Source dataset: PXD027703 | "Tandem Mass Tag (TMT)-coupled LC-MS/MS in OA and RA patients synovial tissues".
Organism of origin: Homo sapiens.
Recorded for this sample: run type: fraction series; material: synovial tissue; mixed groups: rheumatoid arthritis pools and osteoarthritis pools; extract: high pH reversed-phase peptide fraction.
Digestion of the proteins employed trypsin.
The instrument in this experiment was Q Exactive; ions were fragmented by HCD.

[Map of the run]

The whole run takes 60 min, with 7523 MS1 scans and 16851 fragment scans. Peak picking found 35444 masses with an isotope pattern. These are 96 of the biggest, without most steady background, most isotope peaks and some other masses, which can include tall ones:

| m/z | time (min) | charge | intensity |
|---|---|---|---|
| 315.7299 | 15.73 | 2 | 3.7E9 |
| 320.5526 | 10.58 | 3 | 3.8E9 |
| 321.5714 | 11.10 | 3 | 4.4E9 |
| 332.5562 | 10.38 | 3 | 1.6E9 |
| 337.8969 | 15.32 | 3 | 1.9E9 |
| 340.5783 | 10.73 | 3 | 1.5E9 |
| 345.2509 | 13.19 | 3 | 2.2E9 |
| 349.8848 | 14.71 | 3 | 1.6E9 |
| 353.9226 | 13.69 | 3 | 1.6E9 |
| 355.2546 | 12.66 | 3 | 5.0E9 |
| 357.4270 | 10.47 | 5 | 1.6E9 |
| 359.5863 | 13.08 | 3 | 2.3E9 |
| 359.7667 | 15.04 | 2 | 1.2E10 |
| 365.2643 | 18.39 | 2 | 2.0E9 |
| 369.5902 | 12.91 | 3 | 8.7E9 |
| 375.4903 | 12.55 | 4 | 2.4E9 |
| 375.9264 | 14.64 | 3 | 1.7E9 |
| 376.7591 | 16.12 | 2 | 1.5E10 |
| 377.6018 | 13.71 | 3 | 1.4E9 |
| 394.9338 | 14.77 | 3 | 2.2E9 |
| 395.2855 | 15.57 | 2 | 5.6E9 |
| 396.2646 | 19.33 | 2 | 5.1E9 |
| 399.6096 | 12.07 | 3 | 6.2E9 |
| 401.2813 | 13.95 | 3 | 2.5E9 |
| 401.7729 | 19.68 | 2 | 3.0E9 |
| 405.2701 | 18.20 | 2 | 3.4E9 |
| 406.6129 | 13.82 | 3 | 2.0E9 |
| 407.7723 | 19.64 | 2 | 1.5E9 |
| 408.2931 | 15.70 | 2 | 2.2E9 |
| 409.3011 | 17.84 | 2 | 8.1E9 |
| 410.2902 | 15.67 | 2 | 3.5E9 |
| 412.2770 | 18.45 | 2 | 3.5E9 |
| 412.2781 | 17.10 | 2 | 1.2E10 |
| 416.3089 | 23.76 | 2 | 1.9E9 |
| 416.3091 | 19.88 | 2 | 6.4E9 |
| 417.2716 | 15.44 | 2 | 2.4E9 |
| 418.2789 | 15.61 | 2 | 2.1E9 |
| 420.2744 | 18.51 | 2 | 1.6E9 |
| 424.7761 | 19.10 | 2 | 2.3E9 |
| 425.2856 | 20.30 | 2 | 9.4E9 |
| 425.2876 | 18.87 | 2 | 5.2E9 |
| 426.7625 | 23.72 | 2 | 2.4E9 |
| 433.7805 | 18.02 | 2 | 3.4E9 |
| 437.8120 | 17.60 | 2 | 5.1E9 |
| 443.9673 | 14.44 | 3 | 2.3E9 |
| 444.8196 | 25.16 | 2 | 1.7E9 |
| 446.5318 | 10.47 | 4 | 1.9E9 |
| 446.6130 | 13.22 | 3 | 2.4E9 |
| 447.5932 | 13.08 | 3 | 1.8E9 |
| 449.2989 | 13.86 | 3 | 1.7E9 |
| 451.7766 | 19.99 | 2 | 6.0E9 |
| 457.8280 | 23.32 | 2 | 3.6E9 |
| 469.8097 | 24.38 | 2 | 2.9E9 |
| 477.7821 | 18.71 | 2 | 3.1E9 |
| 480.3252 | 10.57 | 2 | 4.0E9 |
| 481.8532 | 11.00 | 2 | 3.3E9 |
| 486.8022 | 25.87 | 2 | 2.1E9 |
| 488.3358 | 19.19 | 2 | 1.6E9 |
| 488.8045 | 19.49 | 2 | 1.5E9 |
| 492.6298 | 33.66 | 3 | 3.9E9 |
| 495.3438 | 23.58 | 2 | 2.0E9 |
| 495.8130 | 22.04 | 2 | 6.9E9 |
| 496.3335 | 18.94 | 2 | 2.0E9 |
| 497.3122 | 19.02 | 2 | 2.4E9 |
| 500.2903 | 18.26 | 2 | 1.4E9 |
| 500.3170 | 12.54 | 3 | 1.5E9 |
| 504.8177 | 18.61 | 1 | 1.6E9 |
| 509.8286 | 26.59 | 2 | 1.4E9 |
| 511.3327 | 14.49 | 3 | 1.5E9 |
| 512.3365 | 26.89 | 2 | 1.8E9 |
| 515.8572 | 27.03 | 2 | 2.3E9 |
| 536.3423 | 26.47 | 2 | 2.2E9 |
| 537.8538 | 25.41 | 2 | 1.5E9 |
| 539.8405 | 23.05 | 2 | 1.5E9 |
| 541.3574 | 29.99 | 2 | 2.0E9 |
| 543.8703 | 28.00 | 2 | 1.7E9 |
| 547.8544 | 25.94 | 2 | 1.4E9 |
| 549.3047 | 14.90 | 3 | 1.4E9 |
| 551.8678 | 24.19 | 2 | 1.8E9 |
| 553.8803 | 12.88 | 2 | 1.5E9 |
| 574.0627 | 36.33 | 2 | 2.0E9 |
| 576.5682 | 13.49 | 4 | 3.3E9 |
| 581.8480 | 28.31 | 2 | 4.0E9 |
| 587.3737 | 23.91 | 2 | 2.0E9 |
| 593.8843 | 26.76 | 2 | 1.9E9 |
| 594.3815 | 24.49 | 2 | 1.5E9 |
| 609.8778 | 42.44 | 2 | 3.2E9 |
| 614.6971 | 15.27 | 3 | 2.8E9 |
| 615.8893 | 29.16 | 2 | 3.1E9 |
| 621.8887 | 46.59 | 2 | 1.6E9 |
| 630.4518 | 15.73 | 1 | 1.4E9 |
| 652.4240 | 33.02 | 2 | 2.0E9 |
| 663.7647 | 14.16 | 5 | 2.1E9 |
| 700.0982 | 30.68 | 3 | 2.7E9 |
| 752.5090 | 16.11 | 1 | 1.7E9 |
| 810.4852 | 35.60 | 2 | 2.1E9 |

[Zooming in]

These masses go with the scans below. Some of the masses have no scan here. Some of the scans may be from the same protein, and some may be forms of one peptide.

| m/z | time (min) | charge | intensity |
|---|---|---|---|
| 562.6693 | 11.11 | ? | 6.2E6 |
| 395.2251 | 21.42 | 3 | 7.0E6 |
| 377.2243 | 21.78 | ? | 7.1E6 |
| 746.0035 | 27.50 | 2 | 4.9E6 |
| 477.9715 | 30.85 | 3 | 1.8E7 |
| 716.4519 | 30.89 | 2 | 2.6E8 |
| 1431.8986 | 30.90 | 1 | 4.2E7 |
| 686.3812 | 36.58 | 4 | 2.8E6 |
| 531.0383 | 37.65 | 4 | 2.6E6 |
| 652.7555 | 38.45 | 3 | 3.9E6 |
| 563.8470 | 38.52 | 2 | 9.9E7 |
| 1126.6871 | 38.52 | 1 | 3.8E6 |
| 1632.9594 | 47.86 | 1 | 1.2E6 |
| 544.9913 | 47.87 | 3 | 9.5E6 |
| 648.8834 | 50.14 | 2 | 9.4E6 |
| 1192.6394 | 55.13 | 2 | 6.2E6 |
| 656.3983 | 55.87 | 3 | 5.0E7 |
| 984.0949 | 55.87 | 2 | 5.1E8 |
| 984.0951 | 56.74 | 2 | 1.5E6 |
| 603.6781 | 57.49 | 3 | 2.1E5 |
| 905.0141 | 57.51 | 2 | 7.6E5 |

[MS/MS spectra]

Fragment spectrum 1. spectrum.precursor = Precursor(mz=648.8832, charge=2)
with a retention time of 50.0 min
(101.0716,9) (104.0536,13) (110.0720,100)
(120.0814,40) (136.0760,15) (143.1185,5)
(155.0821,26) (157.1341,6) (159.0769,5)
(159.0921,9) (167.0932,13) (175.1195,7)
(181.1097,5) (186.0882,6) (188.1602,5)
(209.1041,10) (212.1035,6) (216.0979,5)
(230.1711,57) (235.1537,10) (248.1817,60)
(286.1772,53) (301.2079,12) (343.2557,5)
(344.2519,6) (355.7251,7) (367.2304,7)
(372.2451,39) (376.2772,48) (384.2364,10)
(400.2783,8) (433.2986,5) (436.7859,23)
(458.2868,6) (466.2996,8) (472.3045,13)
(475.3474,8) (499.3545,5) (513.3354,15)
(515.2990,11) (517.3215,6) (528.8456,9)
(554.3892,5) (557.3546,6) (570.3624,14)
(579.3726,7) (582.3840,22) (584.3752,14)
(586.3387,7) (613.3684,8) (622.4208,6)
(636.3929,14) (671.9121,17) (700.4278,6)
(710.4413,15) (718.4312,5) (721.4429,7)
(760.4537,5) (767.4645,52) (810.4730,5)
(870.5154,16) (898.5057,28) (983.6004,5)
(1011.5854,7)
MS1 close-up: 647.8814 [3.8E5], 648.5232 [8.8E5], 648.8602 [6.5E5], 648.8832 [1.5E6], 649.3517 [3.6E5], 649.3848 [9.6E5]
Ions assigned:
286.1772: y3
301.2079: b1
372.2451: b2
582.3840: b4
710.4413: b5
767.4645: b6
898.5057: b7
1011.5854: b8
344.2519: a2
554.3892: a4
870.5154: a7
983.6004: a8
101.0716: immonium Q
104.0536: immonium M
230.1711: intact tag
Putative peptide: [+229.1629]-AAPLQGMLPGL, probability 0.99

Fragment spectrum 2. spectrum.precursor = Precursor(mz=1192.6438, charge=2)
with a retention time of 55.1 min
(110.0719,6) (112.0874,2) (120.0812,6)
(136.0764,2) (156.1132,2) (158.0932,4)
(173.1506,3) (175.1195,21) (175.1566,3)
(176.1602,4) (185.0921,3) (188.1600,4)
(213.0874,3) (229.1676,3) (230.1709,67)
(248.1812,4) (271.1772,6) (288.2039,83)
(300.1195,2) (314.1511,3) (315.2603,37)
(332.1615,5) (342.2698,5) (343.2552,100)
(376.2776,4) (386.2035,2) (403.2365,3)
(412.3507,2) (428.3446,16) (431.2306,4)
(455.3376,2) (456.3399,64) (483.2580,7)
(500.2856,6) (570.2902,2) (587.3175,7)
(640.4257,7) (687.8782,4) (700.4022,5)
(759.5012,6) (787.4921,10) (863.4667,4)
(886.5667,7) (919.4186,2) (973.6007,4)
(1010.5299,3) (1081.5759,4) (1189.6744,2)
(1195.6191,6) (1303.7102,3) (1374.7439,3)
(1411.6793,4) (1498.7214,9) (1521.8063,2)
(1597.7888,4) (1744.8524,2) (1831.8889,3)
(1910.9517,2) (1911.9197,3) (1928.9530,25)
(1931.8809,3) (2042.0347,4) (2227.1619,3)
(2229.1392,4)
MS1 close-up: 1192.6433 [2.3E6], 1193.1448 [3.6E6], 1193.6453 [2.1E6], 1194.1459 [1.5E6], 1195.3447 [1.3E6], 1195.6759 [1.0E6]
Ions assigned:
175.1195: y1
288.2039: y2
403.2365: y3
500.2856: y4
587.3175: y5
700.4022: y6
863.4667: y7
1010.5299: y8
1081.5759: y9
1195.6191: y10
1411.6793: y12
1498.7214: y13
1597.7888: y14
1744.8524: y15
1831.8889: y16
1928.9530: y17
2042.0347: y18
343.2552: b1
456.3399: b2
640.4257: b4
787.4921: b5
886.5667: b6
973.6007: b7
1189.6744: b9
1303.7102: b10
1374.7439: b11
1521.8063: b12
158.0932: y1-NH3
271.1772: y2-NH3
386.2035: y3-NH3
483.2580: y4-NH3
570.2902: y5-NH3
1910.9517: y17-H2O
1911.9197: y17-NH3
315.2603: a1
428.3446: a2
759.5012: a5
185.0921: internal-PS
213.0874: internal-PD
300.1195: internal-SPD
314.1511: internal-PSF-H2O
332.1615: internal-PSF
431.2306: internal-PSFV
112.0874: immonium R-NH3
120.0812: immonium F
136.0764: immonium Y
230.1709: intact tag
Putative peptide: [+229.1629]-LLPSFVSSENAFYLSPDIR, probability 0.99

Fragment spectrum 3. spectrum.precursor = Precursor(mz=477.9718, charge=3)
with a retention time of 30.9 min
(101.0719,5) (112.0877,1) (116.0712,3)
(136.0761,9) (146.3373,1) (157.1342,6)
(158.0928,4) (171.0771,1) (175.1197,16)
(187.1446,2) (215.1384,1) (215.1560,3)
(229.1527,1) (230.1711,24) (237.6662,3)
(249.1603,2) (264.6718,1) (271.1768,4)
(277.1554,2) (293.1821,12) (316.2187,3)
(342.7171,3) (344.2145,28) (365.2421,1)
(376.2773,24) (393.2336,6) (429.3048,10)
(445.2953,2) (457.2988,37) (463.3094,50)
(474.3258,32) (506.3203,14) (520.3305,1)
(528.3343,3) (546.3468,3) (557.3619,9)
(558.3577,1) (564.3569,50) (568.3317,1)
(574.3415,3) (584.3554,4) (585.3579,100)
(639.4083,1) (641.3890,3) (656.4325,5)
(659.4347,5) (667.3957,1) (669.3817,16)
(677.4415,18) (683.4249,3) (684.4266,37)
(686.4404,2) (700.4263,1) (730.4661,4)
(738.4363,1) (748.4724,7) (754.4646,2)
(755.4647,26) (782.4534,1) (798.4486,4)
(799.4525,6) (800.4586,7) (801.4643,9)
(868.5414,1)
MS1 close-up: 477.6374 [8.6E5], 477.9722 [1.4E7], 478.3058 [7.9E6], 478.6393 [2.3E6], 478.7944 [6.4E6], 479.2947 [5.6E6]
Ions assigned:
376.2773: y1
463.3094: y2
564.3569: y3
677.4415: y4
748.4724: y5
344.2145: b1
457.2988: b2
585.3579: b3
684.4266: b4
755.4647: b5
868.5414: b6
445.2953: y2-H2O
546.3468: y3-H2O
659.4347: y4-H2O
730.4661: y5-H2O
568.3317: b3-NH3
667.3957: b4-NH3
738.4363: b5-NH3
316.2187: a1
429.3048: a2
557.3619: a3
656.4325: a4
187.1446: internal-LT-CO
215.1384: internal-LT
101.0719: immonium Q
230.1711: intact tag
Putative peptide: [+229.1629]-NLQVALTSK[+229.1629], probability 0.99

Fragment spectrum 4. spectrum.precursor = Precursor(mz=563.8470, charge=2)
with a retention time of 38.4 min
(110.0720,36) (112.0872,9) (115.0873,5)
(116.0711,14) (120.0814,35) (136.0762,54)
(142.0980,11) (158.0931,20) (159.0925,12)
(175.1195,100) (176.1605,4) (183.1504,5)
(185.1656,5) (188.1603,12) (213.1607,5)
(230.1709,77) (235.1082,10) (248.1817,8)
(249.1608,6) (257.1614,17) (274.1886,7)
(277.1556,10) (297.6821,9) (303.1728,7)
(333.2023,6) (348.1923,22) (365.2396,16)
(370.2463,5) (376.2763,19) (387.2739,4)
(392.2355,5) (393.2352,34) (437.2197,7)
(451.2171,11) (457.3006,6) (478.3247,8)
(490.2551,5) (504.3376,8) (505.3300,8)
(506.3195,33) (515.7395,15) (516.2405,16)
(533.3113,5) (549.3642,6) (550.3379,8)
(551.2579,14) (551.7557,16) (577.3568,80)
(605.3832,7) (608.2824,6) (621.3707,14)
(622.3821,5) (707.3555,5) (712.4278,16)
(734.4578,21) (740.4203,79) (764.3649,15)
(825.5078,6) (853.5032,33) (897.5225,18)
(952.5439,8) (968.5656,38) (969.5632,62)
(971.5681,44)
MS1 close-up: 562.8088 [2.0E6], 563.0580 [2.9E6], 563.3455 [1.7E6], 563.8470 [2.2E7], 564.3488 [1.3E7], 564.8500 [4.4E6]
Ions assigned:
175.1195: y1
274.1886: y2
387.2739: y3
550.3379: y4
621.3707: y5
734.4578: y6
393.2352: b1
506.3195: b2
577.3568: b3
740.4203: b4
853.5032: b5
158.0931: y1-NH3
257.1614: y2-NH3
370.2463: y3-NH3
533.3113: y4-NH3
365.2396: a1
478.3247: a2
549.3642: a3
712.4278: a4
825.5078: a5
185.1656: internal-LV-CO
213.1607: internal-LV
235.1082: internal-AY
249.1608: internal-YL-CO
277.1556: internal-YL
348.1923: internal-IAY
112.0872: immonium R-NH3
136.0762: immonium Y
230.1709: intact tag
Putative peptide: [+229.1629]-YIAYLVR, probability 0.99

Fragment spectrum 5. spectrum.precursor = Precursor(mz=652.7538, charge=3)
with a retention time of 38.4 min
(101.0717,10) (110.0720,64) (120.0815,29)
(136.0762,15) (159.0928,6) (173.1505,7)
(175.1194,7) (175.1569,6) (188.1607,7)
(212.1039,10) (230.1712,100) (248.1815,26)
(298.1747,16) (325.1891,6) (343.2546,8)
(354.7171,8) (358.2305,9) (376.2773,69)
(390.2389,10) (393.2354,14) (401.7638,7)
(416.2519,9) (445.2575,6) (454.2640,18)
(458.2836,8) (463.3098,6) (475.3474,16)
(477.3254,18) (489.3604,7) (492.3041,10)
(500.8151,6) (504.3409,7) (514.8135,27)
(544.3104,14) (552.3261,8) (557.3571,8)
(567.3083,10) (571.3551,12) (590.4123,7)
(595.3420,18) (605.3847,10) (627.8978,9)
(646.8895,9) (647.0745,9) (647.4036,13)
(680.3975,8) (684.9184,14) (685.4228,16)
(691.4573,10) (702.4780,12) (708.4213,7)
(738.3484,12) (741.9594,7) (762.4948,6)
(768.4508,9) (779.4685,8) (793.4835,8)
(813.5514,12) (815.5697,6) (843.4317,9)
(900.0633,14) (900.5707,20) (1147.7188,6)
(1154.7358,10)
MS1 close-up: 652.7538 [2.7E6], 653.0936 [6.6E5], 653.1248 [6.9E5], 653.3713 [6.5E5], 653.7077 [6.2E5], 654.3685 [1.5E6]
Ions assigned:
376.2773: y1
475.3474: y2
702.4780: y4
1154.7358: y8
358.2305: b1
445.2575: b2
401.7638: b3^2
514.8135: b5^2
571.3551: b6^2
627.8978: b7^2
684.9184: b8^2
647.0745: precursor-NH3^3
680.3975: internal-PEILNL
101.0717: immonium Q
230.1712: intact tag
647.4036: precursor-NH3^3 M+1
685.4228: b8^2 M+1
Putative peptide: [+229.1629]-QSK[+229.1629]PEILNLVK[+229.1629], probability 0.99

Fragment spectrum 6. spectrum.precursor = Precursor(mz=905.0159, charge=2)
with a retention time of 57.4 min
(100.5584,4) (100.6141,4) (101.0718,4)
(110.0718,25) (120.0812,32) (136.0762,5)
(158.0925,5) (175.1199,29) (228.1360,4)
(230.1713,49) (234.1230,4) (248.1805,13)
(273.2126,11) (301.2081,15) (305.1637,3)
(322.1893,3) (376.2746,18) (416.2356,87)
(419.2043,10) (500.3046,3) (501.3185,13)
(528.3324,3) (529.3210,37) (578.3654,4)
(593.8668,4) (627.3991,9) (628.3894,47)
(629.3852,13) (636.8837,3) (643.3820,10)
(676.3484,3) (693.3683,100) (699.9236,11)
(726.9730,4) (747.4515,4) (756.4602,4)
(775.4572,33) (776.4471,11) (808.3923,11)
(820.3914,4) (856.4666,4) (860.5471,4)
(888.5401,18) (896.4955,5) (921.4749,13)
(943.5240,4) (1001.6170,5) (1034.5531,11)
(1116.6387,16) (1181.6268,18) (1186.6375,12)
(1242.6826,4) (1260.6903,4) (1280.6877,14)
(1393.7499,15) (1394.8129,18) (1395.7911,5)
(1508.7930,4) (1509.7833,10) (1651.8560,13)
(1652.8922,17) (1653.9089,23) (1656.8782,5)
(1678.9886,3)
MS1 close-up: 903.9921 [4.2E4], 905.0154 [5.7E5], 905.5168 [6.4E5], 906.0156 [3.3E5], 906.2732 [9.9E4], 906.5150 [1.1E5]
Ions assigned:
175.1199: y1
322.1893: y2
693.3683: y6
808.3923: y7
921.4749: y8
1034.5531: y9
1181.6268: y10
1280.6877: y11
1508.7930: y13
301.2081: b1
416.2356: b2
529.3210: b3
628.3894: b4
775.4572: b5
888.5401: b6
1001.6170: b7
1116.6387: b8
1260.6903: b10
158.0925: y1-NH3
305.1637: y2-NH3
419.2043: y3-NH3
676.3484: y6-NH3
1242.6826: b10-H2O
273.2126: a1
501.3185: a3
860.5471: a6
896.4955: precursor-NH3^2
228.1360: internal-IN
120.0812: immonium F
230.1713: intact tag
Putative peptide: [+229.1629]-ADIVFLLDGSINFR, probability 0.99

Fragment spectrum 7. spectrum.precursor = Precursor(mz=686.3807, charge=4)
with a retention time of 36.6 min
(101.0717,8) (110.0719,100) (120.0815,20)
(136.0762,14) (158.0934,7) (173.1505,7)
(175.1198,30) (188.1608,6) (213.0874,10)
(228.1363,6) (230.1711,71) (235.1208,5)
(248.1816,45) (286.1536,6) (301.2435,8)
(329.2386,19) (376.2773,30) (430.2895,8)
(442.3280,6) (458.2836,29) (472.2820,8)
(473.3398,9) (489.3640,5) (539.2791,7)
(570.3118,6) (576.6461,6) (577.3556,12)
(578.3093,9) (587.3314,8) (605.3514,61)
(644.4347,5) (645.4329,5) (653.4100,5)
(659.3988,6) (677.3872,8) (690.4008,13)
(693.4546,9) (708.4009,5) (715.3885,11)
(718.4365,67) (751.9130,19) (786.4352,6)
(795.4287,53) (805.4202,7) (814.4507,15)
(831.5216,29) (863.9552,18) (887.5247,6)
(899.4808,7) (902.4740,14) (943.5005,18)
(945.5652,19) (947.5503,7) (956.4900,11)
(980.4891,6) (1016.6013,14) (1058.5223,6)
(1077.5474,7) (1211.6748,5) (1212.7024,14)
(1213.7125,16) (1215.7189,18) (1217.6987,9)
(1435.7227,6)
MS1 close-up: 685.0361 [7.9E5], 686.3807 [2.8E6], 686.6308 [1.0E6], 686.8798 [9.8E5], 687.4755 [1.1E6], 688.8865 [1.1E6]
Ions assigned:
175.1198: y1
587.3314: y5
715.3885: y6
814.4507: y7
943.5005: y8
1058.5223: y9
708.4009: y10^2
751.9130: y11^2
795.4287: y12^2
863.9552: y13^2
899.4808: y14^2
329.2386: b1
458.2836: b2
605.3514: b3
718.4365: b4
831.5216: b5
945.5652: b6
1016.6013: b7
158.0934: y1-NH3
286.1536: y2-NH3
1211.6748: b18-H2O^2
301.2435: a1
430.2895: a2
577.3556: a3
228.1363: internal-LN
101.0717: immonium Q
110.0719: immonium H
120.0815: immonium F
230.1711: intact tag
Putative peptide: [+229.1629]-VEFLLNAHSSK[+229.1629]DEVQNAVQR, probability 0.99

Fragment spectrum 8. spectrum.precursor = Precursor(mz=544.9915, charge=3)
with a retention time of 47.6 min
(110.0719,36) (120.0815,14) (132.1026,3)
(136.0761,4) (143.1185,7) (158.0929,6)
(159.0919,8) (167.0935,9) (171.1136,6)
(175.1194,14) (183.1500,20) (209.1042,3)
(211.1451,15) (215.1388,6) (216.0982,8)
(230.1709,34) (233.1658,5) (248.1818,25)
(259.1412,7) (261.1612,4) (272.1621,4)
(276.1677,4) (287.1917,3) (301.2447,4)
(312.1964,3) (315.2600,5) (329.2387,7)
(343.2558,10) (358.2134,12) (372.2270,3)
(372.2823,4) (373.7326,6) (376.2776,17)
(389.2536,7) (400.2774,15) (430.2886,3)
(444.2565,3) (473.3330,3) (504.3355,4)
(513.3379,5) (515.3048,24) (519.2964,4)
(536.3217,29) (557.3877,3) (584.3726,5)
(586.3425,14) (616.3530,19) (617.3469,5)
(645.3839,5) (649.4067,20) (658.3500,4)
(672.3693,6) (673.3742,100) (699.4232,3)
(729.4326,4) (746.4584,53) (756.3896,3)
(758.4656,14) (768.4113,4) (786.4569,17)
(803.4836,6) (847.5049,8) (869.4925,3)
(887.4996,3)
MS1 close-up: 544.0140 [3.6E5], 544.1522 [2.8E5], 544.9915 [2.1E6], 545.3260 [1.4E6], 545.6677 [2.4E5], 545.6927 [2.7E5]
Ions assigned:
175.1194: y1
276.1677: y2
389.2536: y3
536.3217: y4
649.4067: y5
746.4584: y6
373.7326: y6^2
847.5049: y7
343.2558: b1
430.2886: b2
616.3530: b4
673.3742: b5
786.4569: b6
887.4996: b7
158.0929: y1-NH3
259.1412: y2-NH3
372.2270: y3-NH3
519.2964: y4-NH3
729.4326: y6-NH3
869.4925: b7-H2O
315.2600: a1
645.3839: a5
758.4656: a6
143.1185: internal-GI-CO
171.1136: internal-GI
183.1500: internal-PL-CO
211.1451: internal-PL
215.1388: internal-IT
233.1658: internal-LF-CO
261.1612: internal-LF
272.1621: internal-GIT
358.2134: internal-PLF
120.0815: immonium F
230.1709: intact tag
Putative peptide: [+229.1629]-LSDAGITPLFLTR, probability 0.99

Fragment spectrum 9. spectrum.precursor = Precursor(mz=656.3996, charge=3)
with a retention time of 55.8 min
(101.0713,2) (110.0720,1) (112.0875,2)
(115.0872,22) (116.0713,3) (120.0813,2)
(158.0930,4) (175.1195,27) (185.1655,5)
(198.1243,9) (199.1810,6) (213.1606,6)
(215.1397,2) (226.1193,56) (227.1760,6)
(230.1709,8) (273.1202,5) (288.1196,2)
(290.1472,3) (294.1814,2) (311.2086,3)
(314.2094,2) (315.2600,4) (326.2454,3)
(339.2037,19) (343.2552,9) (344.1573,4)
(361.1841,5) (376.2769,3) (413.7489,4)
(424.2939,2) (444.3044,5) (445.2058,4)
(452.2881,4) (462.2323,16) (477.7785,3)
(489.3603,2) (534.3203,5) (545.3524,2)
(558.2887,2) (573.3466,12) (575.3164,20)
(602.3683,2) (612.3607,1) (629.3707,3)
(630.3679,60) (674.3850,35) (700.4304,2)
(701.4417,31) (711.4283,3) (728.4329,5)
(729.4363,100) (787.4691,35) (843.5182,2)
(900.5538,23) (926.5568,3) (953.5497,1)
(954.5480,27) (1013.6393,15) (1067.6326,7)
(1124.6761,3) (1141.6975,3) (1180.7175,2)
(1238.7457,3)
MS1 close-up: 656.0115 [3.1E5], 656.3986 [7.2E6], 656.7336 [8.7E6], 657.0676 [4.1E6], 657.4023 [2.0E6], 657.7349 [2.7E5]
Ions assigned:
175.1195: y1
290.1472: y2
361.1841: y3
462.2323: y4
575.3164: y5
674.3850: y6
787.4691: y7
900.5538: y8
1013.6393: y9
1141.6975: y10
1238.7457: y11
343.2552: b1
444.3044: b2
573.3466: b3
630.3679: b4
729.4363: b5
954.5480: b7
1067.6326: b8
1180.7175: b9
158.0930: y1-NH3
273.1202: y2-NH3
344.1573: y3-NH3
445.2058: y4-NH3
558.2887: y5-NH3
1124.6761: y10-NH3
612.3607: b4-H2O
711.4283: b5-H2O
315.2600: a1
545.3524: a3
602.3683: a4
701.4417: a5
926.5568: a7
185.1655: internal-IV-CO
198.1243: internal-PQ-CO
199.1810: internal-LL-CO
213.1606: internal-IV
215.1397: internal-LT
226.1193: internal-PQ
227.1760: internal-LL
288.1196: internal-TEG
314.2094: internal-VLT
326.2454: internal-LIV
339.2037: internal-PQL
452.2881: internal-PQLL
101.0713: immonium Q
112.0875: immonium R-NH3
230.1709: intact tag
Putative peptide: [+229.1629]-ITEGVPQLLIVLTADR, probability 0.99

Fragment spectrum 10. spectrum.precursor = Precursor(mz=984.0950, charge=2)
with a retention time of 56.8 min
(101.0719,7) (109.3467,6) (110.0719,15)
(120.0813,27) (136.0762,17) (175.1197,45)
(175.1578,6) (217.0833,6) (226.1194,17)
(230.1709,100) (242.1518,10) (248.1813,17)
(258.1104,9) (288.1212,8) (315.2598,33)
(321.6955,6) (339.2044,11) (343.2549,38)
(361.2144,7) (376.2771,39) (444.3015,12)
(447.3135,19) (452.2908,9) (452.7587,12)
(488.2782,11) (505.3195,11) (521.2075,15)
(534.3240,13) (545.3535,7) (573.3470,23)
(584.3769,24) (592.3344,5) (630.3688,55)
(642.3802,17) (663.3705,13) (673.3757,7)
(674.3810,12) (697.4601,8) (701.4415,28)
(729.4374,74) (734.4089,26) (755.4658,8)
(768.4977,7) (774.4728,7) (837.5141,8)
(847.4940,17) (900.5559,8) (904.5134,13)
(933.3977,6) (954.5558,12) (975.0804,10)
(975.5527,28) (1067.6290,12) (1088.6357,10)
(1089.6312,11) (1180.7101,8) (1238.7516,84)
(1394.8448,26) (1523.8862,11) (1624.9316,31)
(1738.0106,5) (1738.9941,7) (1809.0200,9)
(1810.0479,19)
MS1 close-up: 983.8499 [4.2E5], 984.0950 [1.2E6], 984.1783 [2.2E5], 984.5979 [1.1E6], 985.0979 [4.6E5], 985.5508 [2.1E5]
Same neutral mass as scan 9, at another charge. Shared peaks include that scan's b5, b7, b8, b9, y1, y6, y8 and y11.
Ions assigned:
175.1197: y1
674.3810: y6
900.5559: y8
1238.7516: y11
1394.8448: y13
1523.8862: y14
1624.9316: y15
343.2549: b1
444.3015: b2
573.3470: b3
630.3688: b4
729.4374: b5
954.5558: b7
1067.6290: b8
1180.7101: b9
315.2598: a1
545.3535: a3
701.4415: a5
975.0804: precursor-H2O^2
226.1194: internal-PQ
242.1518: internal-QL
288.1212: internal-TEG
339.2044: internal-PQL
452.2908: internal-PQLL
101.0719: immonium Q
230.1709: intact tag
Putative peptide: [+229.1629]-ITEGVPQLLIVLTADR, probability 0.99

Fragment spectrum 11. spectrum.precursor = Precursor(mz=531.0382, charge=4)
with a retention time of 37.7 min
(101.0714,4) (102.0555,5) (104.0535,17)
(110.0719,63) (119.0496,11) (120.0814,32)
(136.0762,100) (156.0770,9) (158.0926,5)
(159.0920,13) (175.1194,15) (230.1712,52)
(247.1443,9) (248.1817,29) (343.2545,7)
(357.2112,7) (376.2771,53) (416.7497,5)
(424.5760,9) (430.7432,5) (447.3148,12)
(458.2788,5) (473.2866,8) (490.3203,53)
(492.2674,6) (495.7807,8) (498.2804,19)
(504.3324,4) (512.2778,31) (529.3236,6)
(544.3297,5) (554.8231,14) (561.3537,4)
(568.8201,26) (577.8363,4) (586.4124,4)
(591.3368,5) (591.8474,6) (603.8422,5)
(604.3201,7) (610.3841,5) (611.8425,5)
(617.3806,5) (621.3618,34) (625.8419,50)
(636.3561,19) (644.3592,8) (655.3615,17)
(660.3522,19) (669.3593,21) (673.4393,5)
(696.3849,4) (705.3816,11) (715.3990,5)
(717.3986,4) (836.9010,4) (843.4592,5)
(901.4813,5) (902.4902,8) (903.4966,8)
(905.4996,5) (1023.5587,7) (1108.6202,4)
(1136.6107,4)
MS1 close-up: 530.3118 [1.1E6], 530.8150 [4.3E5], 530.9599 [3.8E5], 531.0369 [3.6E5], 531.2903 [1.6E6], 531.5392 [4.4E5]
Ions assigned:
376.2771: y1
490.3203: y2
621.3618: y3
357.2112: b4^2
430.7432: b5^2
1023.5587: b6
512.2778: b6^2
568.8201: b7^2
625.8419: b8^2
669.3593: b9^2
696.3849: b4-NH3
843.4592: b5-NH3
660.3522: b9-H2O^2
102.0555: immonium E
104.0535: immonium M
120.0814: immonium F
136.0762: immonium Y
230.1712: intact tag
Putative peptide: [+229.1629]-TRPEFYLNSYMNK[+229.1629], probability 0.99

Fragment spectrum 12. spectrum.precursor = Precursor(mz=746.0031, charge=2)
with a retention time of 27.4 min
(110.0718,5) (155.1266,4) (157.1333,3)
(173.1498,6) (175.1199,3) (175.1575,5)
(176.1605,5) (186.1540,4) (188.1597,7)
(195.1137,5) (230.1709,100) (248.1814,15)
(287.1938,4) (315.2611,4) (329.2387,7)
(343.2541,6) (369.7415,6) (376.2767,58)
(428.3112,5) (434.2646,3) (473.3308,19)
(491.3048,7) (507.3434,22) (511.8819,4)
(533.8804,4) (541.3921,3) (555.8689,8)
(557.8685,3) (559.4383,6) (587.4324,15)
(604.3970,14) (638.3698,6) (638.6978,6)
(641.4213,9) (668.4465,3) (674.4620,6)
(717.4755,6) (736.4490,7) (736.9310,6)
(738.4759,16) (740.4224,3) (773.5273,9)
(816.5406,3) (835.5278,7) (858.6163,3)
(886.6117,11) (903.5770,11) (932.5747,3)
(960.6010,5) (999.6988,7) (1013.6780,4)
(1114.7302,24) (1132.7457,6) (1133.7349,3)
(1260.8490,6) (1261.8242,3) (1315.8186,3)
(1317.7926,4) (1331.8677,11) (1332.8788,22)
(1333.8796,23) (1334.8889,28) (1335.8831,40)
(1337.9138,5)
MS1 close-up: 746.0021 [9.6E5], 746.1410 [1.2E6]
Ions assigned:
376.2767: y1
491.3048: y2
604.3970: y3
717.4755: y4
816.5406: y5
903.5770: y6
587.4324: b1
674.4620: b2
773.5273: b3
886.6117: b4
999.6988: b5
1114.7302: b6
557.8685: b6^2
559.4383: a1
858.6163: a4
230.1709: intact tag
Putative peptide: [+229.1629]-K[+229.1629]SVLLDK[+229.1629] via the M+1 peak, probability 0.99

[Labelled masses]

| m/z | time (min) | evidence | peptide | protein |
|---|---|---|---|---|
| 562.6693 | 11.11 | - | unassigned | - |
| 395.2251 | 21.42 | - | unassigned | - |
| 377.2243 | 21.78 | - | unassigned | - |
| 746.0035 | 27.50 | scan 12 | [+229.1629]-K[+229.1629]SVLLDK[+229.1629] via the M+1 peak | COL6A3 |
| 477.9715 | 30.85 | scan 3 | [+229.1629]-NLQVALTSK[+229.1629] | COL6A3 |
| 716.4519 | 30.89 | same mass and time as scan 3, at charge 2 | [+229.1629]-NLQVALTSK[+229.1629] | COL6A3 |
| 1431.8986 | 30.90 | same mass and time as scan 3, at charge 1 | [+229.1629]-NLQVALTSK[+229.1629] | COL6A3 |
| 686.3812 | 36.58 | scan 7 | [+229.1629]-VEFLLNAHSSK[+229.1629]DEVQNAVQR | COL6A3 |
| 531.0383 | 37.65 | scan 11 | [+229.1629]-TRPEFYLNSYMNK[+229.1629] | COL6A3 |
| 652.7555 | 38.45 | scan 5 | [+229.1629]-QSK[+229.1629]PEILNLVK[+229.1629] | COL6A3 |
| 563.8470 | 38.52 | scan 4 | [+229.1629]-YIAYLVR | COL6A3 |
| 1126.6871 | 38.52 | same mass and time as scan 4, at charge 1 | [+229.1629]-YIAYLVR | COL6A3 |
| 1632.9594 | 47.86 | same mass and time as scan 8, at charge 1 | [+229.1629]-LSDAGITPLFLTR | COL6A3 |
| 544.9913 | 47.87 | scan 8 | [+229.1629]-LSDAGITPLFLTR | COL6A3 |
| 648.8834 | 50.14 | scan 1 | [+229.1629]-AAPLQGMLPGL | COL6A3 |
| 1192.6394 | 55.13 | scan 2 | [+229.1629]-LLPSFVSSENAFYLSPDIR | COL6A3 |
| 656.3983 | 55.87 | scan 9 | [+229.1629]-ITEGVPQLLIVLTADR | COL6A3 |
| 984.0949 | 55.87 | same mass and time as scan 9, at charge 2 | [+229.1629]-ITEGVPQLLIVLTADR | COL6A3 |
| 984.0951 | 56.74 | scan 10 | [+229.1629]-ITEGVPQLLIVLTADR | COL6A3 |
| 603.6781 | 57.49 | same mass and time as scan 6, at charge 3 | [+229.1629]-ADIVFLLDGSINFR | COL6A3 |
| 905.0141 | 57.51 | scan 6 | [+229.1629]-ADIVFLLDGSINFR | COL6A3 |

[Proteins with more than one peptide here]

- Scans 1, 2, 3, 4, 5, 6, 7, 8, 9, 10, 11 and 12: 11 peptides of Collagen alpha-3(VI) chain (COL6A3, P12111). These scans cover residues 610-620, 894-904, 1076-1088, 1128-1143, 1282-1301, 1638-1651, 2466-2472, 2475-2483, 2533-2545, 2641-2647 and 2815-2833 of its 3177 residues.